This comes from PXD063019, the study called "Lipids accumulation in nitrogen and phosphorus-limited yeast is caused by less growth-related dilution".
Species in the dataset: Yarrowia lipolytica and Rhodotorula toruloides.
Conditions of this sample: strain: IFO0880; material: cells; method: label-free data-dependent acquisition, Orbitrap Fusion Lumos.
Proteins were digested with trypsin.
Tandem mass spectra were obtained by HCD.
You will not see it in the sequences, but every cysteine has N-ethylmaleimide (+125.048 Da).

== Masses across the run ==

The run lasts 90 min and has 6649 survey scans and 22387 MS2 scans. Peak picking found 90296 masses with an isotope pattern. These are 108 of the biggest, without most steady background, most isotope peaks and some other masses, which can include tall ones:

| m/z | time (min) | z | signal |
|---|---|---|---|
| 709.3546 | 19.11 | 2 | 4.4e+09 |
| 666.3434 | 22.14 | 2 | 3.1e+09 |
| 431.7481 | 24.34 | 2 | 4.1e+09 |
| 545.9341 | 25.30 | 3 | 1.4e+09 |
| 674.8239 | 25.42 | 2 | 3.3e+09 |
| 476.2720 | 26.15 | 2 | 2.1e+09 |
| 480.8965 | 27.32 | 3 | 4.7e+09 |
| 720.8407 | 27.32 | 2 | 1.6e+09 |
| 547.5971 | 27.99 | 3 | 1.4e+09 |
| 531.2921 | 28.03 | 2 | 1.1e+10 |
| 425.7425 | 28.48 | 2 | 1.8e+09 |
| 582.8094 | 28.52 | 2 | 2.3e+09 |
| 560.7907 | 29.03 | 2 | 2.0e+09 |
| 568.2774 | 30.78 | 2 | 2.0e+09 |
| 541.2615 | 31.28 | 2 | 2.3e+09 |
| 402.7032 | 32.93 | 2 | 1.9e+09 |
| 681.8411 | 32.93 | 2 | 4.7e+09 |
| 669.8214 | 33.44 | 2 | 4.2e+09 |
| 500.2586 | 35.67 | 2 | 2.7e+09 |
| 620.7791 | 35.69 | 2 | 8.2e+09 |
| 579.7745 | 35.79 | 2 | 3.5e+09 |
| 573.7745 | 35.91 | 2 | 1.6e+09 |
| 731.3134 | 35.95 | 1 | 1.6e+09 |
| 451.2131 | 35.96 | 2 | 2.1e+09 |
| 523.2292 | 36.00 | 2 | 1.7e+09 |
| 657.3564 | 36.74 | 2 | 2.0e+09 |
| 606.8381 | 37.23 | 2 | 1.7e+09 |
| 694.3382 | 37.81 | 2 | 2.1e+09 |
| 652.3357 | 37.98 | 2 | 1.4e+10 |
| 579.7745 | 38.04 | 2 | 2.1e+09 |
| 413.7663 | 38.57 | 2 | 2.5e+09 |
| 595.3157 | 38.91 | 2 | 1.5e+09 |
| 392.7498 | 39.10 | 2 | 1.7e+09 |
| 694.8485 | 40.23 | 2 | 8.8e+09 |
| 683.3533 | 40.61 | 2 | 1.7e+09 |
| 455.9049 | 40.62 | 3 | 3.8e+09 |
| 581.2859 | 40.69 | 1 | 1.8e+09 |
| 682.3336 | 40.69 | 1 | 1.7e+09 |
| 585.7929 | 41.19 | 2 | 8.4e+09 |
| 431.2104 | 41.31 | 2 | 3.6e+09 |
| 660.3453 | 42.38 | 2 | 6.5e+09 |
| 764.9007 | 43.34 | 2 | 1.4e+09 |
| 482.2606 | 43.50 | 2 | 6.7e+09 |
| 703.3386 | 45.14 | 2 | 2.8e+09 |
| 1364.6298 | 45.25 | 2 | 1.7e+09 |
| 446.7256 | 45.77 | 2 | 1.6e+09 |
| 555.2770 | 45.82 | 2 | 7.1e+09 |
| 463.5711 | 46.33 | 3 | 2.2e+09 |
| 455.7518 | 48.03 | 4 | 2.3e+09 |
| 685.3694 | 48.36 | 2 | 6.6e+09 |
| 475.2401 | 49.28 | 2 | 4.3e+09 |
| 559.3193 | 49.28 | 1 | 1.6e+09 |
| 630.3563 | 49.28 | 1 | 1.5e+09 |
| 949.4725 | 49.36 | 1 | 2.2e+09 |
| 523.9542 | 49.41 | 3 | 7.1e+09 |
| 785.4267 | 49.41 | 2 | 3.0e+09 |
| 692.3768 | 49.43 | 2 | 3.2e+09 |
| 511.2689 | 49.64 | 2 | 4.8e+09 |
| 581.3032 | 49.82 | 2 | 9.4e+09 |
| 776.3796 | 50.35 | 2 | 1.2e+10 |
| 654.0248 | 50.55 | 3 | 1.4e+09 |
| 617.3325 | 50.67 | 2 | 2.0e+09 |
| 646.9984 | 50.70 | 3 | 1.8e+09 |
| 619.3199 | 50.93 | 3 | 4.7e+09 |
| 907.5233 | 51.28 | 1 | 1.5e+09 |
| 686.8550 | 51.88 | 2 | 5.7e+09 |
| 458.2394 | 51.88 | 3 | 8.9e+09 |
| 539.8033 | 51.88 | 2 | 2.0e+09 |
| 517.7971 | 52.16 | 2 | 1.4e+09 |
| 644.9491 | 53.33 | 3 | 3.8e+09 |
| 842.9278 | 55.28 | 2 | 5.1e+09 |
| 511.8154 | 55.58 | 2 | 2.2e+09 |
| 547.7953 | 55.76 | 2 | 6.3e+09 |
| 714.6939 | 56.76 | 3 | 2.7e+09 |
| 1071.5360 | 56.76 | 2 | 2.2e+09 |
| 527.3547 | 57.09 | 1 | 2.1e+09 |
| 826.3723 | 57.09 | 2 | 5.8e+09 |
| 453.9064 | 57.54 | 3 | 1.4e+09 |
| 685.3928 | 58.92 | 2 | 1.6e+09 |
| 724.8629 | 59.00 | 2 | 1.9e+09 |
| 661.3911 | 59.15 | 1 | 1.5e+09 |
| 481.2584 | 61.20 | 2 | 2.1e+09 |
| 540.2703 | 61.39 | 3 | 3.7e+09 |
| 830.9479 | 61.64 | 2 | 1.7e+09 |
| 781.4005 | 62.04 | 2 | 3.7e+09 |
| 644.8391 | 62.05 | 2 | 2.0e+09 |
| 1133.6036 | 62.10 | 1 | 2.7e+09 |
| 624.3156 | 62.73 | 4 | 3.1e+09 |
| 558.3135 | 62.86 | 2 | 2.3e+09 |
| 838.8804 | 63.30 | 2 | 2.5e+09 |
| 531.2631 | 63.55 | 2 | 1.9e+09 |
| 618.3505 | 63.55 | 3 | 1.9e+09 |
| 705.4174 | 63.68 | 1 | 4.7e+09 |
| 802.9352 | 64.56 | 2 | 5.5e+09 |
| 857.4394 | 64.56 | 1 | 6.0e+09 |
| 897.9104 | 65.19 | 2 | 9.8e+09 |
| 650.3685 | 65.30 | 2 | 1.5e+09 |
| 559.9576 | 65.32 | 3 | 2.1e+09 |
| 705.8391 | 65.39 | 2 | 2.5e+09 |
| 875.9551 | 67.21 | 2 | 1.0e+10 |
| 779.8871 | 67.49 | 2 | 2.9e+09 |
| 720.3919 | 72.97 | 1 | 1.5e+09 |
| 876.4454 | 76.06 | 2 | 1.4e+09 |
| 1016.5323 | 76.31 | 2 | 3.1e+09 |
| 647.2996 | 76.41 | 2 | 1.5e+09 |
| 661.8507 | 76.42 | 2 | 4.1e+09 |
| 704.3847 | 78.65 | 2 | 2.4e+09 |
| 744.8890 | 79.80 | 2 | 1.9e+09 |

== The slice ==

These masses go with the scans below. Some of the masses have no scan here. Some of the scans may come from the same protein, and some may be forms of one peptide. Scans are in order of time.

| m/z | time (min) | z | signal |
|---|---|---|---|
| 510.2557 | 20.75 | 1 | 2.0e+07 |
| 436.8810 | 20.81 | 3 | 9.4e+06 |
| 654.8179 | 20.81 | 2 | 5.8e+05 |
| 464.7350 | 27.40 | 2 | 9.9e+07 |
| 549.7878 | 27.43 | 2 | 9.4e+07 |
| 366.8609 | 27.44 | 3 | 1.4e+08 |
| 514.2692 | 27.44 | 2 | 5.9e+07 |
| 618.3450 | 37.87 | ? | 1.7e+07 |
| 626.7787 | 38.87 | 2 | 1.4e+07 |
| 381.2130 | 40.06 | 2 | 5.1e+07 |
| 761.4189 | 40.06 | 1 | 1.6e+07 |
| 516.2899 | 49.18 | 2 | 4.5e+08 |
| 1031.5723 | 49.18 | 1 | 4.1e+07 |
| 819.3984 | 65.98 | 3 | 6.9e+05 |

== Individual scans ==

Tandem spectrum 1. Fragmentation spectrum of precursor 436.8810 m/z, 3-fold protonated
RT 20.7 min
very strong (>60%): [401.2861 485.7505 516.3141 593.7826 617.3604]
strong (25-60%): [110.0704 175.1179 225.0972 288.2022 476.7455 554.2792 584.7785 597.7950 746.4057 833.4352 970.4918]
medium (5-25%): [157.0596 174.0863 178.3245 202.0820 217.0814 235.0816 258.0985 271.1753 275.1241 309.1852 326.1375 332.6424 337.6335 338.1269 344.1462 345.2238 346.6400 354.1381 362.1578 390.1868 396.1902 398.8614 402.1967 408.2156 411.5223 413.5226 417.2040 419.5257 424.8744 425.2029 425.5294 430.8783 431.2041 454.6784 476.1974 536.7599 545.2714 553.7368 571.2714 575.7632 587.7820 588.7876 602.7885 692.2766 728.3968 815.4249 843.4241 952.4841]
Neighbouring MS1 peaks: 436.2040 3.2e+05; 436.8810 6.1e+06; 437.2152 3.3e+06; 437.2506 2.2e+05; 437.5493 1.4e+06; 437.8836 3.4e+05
Shortlist:
#1 NSHHSETDLIR, probability 99%
Protein: glycine dehydrogenase (aminomethyl-transferring) (AAT19DRAFT_10205, A0A2T0A010)
Peaks accounted for: y1 175.1179, y2 288.2022, y3 401.2861, y4 516.3141, y5 617.3604, y5^2 309.1852, y6 746.4057, y7 833.4352, y8 970.4918, y8^2 485.7505, y9^2 554.2792, y10^2 597.7950, b2 202.0820, b4 476.1974, b6 692.2766, b6^2 346.6400, b8^2 454.6784, y2-NH3 271.1753, y6-H2O 728.3968, y7-H2O 815.4249, y7-H2O^2 408.2156, y8-H2O 952.4841, y8-H2O^2 476.7455, y9-H2O^2 545.2714, y10-H2O^2 588.7876, b6-H2O^2 337.6335, b6-NH3^2 338.1269, a2 174.0863, precursor-H2O^3 430.8783, precursor-NH3^3 431.2041, internal SE 217.0814, internal SH 225.0972, internal HH 275.1241, internal SHH-H2O 344.1462, internal HSE 354.1381, internal SHH 362.1578, Imm-H 110.0704

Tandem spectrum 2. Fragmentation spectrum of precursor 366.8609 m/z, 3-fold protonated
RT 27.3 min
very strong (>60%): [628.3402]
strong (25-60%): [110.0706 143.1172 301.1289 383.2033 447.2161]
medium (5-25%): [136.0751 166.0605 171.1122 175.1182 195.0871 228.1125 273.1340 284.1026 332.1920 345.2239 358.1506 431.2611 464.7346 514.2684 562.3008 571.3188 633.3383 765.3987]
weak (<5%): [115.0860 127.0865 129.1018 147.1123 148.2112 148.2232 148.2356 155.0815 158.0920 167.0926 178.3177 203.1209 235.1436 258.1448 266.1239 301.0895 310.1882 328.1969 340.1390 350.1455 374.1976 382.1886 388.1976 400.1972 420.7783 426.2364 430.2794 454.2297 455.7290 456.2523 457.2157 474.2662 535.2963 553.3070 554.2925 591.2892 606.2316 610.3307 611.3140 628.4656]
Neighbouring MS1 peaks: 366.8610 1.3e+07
Shortlist:
#1 AVYHGPEGLR, probability 99%
Protein: glycine dehydrogenase (aminomethyl-transferring) (AAT19DRAFT_10205, A0A2T0A010)
Peaks accounted for: y1 175.1182, y3 345.2239, y4 474.2662, y5 571.3188, y6 628.3402, y7 765.3987, y7^2 383.2033, y8^2 464.7346, y9^2 514.2684, b2 171.1122, y1-NH3 158.0920, y3-NH3 328.1969, y4-H2O 456.2523, y5-H2O 553.3070, y5-NH3 554.2925, y6-H2O 610.3307, y6-NH3 611.3140, y7-H2O^2 374.1976, y8-H2O^2 455.7290, a2 143.1172, internal GP-CO 127.0865, internal GP 155.0815, internal HG-CO 167.0926, internal HG 195.0871, internal YH-CO 273.1340, internal YH 301.1289, internal YHG 358.1506, internal VYH 400.1972, internal VYHG 457.2157, Imm-H 110.0706, Imm-Y 136.0751

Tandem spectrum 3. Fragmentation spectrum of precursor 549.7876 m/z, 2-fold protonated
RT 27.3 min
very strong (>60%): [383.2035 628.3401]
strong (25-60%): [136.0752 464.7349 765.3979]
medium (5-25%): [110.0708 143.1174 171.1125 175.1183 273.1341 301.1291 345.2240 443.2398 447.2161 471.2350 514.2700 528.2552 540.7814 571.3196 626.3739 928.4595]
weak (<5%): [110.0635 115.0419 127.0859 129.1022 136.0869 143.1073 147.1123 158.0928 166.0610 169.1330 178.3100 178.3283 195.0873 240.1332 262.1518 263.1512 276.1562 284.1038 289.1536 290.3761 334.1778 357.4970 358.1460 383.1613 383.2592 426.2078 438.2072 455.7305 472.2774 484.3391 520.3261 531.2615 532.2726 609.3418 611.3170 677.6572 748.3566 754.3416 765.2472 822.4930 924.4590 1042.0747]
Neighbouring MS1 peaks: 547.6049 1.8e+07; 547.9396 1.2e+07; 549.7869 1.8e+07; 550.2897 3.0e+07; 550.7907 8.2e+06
The same neutral mass as scan 2, in a different charge state and at about the same time. The peaks in common include that scan's y1, y3, y5, y6, y7, y7^2, y8^2 and y9^2.
Shortlist:
#1 AVYHGPEGLR, probability 99%
Protein: glycine dehydrogenase (aminomethyl-transferring) (AAT19DRAFT_10205, A0A2T0A010)
Peaks accounted for: y1 175.1183, y3 345.2240, y5 571.3196, y6 628.3401, y7 765.3979, y7^2 383.2035, y8 928.4595, y8^2 464.7349, y9^2 514.2700, b2 171.1125, b3 334.1778, b4 471.2350, b5 528.2552, b9 924.4590, y1-NH3 158.0928, y6-NH3 611.3170, y8-H2O^2 455.7305, a2 143.1174, a4 443.2398, precursor-H2O^2 540.7814, internal HG 195.0873, internal YH-CO 273.1341, internal YH 301.1291, Imm-H 110.0708, Imm-Y 136.0752

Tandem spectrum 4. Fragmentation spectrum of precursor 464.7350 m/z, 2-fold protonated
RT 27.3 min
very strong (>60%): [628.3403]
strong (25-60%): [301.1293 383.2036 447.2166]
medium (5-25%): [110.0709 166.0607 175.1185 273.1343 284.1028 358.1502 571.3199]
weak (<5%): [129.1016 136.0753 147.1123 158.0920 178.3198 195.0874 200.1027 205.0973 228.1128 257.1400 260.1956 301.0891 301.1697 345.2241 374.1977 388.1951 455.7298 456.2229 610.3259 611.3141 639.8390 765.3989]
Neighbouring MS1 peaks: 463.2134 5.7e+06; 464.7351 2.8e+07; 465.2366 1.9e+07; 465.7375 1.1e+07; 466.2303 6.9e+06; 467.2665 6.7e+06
Compared with scan 3, the neutral mass is about 170.11 Da lighter. The two peak together, so the shorter may have broken off the longer in the ion source. Recurring here: that scan's y1, y3, y5, y6, y7 and y7^2. Shifted by that mass: scan 3's b4 to 301.1293 (b2 here), b5 to 358.1502 (b3 here).
Shortlist:
#1 YHGPEGLR, probability 99%
Protein: glycine dehydrogenase (aminomethyl-transferring) (AAT19DRAFT_10205, A0A2T0A010)
Peaks accounted for: y1 175.1185, y3 345.2241, y5 571.3199, y6 628.3403, y7 765.3989, y7^2 383.2036, b2 301.1293, b3 358.1502, y1-NH3 158.0920, y6-H2O 610.3259, y6-NH3 611.3141, y7-H2O^2 374.1977, a2 273.1343, precursor-H2O^2 455.7298, precursor-NH3^2 456.2229, internal HG 195.0874, Imm-H 110.0709, Imm-Y 136.0753

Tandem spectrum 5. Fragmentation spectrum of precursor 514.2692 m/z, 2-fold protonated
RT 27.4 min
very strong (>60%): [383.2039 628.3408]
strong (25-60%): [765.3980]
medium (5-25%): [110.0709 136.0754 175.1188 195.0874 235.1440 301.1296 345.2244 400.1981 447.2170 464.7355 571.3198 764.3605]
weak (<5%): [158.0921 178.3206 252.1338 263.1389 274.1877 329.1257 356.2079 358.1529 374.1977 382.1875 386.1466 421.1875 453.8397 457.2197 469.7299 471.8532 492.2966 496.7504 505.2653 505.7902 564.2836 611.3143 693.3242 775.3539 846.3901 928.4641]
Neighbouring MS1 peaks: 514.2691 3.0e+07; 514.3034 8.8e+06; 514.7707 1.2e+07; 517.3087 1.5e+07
Compared with scan 3, the neutral mass is about 71.04 Da lighter. The two peak together, so the shorter may have broken off the longer in the ion source. The peaks in common include scan 3's y1, y3, y5, y6, y7, y7^2, y8 and y8^2. Moved by the same mass: that scan's b3 to 263.1389 (b2 here), b4 to 400.1981 (b3 here), b5 to 457.2197 (b4 here).
Shortlist:
#1 VYHGPEGLR, probability 99%
Protein: glycine dehydrogenase (aminomethyl-transferring) (AAT19DRAFT_10205, A0A2T0A010)
Peaks accounted for: y1 175.1188, y3 345.2244, y5 571.3198, y6 628.3408, y7 765.3980, y7^2 383.2039, y8 928.4641, y8^2 464.7355, b2 263.1389, b3 400.1981, b4 457.2197, y1-NH3 158.0921, y6-NH3 611.3143, y7-H2O^2 374.1977, b3-H2O 382.1875, a2 235.1440, precursor-H2O^2 505.2653, internal HG 195.0874, internal YH 301.1296, internal YHG 358.1529, Imm-H 110.0709, Imm-Y 136.0754

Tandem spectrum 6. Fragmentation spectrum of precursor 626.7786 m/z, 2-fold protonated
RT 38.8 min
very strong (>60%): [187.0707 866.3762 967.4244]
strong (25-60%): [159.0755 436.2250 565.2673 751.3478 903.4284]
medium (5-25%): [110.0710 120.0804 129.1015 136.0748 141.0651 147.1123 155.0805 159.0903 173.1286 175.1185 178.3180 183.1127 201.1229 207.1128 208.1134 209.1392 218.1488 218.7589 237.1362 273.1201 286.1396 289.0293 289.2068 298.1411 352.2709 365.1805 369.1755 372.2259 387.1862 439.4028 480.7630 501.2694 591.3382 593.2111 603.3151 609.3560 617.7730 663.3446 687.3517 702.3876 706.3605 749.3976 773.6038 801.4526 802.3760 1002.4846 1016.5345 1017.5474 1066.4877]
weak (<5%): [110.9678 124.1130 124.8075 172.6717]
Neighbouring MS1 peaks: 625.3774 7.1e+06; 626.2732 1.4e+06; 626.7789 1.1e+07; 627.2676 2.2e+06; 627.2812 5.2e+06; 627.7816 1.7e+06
Shortlist:
#1 GEVTDWEAM(ox)AK, probability 99%
Protein: glycine dehydrogenase (aminomethyl-transferring) (AAT19DRAFT_10205, A0A2T0A010)
Peaks accounted for: y1 147.1123, y2 218.1488, y3 365.1805, y4 436.2250, y5 565.2673, y6 751.3478, y7 866.3762, y8 967.4244, y9 1066.4877, b2 187.0707, b3 286.1396, b4 387.1862, y1-H2O 129.1015, y2-NH3 201.1229, y4-CH4SO 372.2259, y5-CH4SO 501.2694, y7-CH4SO 802.3760, y9-CH4SO 1002.4846, b4-H2O 369.1755, a2 159.0755, precursor-H2O^2 617.7730, Imm-W 159.0903

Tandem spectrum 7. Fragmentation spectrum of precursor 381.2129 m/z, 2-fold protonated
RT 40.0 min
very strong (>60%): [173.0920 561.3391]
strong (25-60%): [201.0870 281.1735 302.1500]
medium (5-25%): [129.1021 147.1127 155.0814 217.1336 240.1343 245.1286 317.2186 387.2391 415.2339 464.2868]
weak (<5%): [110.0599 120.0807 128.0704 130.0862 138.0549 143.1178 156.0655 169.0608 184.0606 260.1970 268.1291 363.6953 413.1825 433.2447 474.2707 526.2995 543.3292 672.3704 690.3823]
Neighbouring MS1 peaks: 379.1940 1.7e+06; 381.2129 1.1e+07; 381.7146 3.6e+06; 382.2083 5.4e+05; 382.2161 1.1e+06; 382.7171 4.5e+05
Shortlist:
#1 AEPFGIK, probability 98%
Protein: glycine dehydrogenase (aminomethyl-transferring) (AAT19DRAFT_10205, A0A2T0A010)
Peaks accounted for: y1 147.1127, y2 260.1970, y3 317.2186, y4 464.2868, y5 561.3391, y5^2 281.1735, y6 690.3823, b2 201.0870, y1-H2O 129.1021, y1-NH3 130.0862, y6-H2O 672.3704, a2 173.0920, internal PF-CO 217.1336, internal PF 245.1286, internal PFG 302.1500, internal PFGI 415.2339, Imm-F 120.0807

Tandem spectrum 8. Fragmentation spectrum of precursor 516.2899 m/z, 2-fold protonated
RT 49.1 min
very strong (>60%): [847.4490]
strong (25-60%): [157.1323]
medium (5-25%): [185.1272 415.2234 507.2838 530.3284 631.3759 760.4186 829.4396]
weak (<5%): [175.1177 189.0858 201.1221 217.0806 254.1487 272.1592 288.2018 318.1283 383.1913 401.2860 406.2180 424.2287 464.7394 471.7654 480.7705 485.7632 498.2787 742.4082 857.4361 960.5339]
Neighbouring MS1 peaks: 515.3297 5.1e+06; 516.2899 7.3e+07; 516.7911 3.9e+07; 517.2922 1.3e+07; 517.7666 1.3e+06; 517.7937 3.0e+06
Shortlist:
#1 ALSETELLR, probability 99%
Protein: glycine dehydrogenase (aminomethyl-transferring) (AAT19DRAFT_10205, A0A2T0A010)
Peaks accounted for: y1 175.1177, y2 288.2018, y3 401.2860, y4 530.3284, y5 631.3759, y6 760.4186, y7 847.4490, y7^2 424.2287, y8 960.5339, y8^2 480.7705, b2 185.1272, b3 272.1592, y6-H2O 742.4082, y7-H2O 829.4396, y7-H2O^2 415.2234, y8-H2O^2 471.7654, b3-H2O 254.1487, b4-H2O 383.1913, a2 157.1323, precursor-H2O^2 507.2838, internal SE-CO 189.0858, internal LS 201.1221, internal SE 217.0806, internal SET 318.1283

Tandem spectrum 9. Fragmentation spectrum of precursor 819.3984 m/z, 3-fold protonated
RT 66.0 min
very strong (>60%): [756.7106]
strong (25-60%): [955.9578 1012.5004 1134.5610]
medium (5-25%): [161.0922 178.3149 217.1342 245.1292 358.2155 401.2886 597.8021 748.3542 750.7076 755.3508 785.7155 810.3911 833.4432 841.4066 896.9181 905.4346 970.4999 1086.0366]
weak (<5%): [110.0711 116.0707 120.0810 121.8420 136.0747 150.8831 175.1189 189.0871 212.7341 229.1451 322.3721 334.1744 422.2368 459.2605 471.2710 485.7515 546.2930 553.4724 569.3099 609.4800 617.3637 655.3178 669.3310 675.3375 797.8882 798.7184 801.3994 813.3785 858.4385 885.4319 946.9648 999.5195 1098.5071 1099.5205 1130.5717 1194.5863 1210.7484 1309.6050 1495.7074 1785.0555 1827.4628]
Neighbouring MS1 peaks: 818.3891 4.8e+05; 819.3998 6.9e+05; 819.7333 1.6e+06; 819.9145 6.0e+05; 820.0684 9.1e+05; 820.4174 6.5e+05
Compared with scan 1, the neutral mass is about 1147.55 Da heavier. Shared peaks include that scan's y1, y3, y5, y7, y8, y8^2 and y10^2.
Shortlist:
#1 TSPFLTQSVWN(deam)SHHSETDLIR, probability 99%
Protein: glycine dehydrogenase (aminomethyl-transferring) (AAT19DRAFT_10205, A0A2T0A010)
Peaks accounted for: y1 175.1189, y3 401.2886, y5 617.3637, y7 833.4432, y8 970.4999, y8^2 485.7515, y10 1194.5863, y10^2 597.8021, y11 1309.6050, y11^2 655.3178, y12 1495.7074, y12^2 748.3542, y13^2 797.8882, y14^2 841.4066, y15^2 905.4346, y16^2 955.9578, y17^2 1012.5004, y18^2 1086.0366, y19^2 1134.5610, y19^3 756.7106, y20^3 785.7155, b2 189.0871, b5 546.2930, y15-NH3^2 896.9181, y16-H2O^2 946.9648, b10-NH3 1130.5717, a2 161.0922, internal PF-CO 217.1342, internal PF 245.1292, internal PFL 358.2155, internal PFLT 459.2605, Imm-H 110.0711, Imm-F 120.0810

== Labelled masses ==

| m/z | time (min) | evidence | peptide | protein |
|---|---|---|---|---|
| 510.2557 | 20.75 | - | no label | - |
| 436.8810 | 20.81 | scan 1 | NSHHSETDLIR | glycine dehydrogenase (aminomethyl-transferring) (A0A2T0A010) |
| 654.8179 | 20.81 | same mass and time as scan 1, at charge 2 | NSHHSETDLIR | glycine dehydrogenase (aminomethyl-transferring) (A0A2T0A010) |
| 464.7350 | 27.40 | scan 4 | YHGPEGLR | glycine dehydrogenase (aminomethyl-transferring) (A0A2T0A010) |
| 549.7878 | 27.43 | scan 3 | AVYHGPEGLR | glycine dehydrogenase (aminomethyl-transferring) (A0A2T0A010) |
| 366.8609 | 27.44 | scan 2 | AVYHGPEGLR | glycine dehydrogenase (aminomethyl-transferring) (A0A2T0A010) |
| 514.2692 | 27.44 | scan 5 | VYHGPEGLR | glycine dehydrogenase (aminomethyl-transferring) (A0A2T0A010) |
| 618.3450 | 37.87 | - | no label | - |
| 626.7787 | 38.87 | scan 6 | GEVTDWEAM(ox)AK | glycine dehydrogenase (aminomethyl-transferring) (A0A2T0A010) |
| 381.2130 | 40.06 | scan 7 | AEPFGIK | glycine dehydrogenase (aminomethyl-transferring) (A0A2T0A010) |
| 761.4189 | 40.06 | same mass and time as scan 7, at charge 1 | AEPFGIK | glycine dehydrogenase (aminomethyl-transferring) (A0A2T0A010) |
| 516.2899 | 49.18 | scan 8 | ALSETELLR | glycine dehydrogenase (aminomethyl-transferring) (A0A2T0A010) |
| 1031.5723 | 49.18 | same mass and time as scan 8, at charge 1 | ALSETELLR | glycine dehydrogenase (aminomethyl-transferring) (A0A2T0A010) |
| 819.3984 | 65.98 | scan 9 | TSPFLTQSVWN(deam)SHHSETDLIR | glycine dehydrogenase (aminomethyl-transferring) (A0A2T0A010) |

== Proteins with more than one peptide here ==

- Scans 1, 2, 3, 4, 5, 6, 7, 8 and 9: 8 peptides of glycine dehydrogenase (aminomethyl-transferring) (AAT19DRAFT_10205, A0A2T0A010). These scans cover residues 117-125, 246-252, 287-297, 412-421 and 568-588 of its 1061 residues.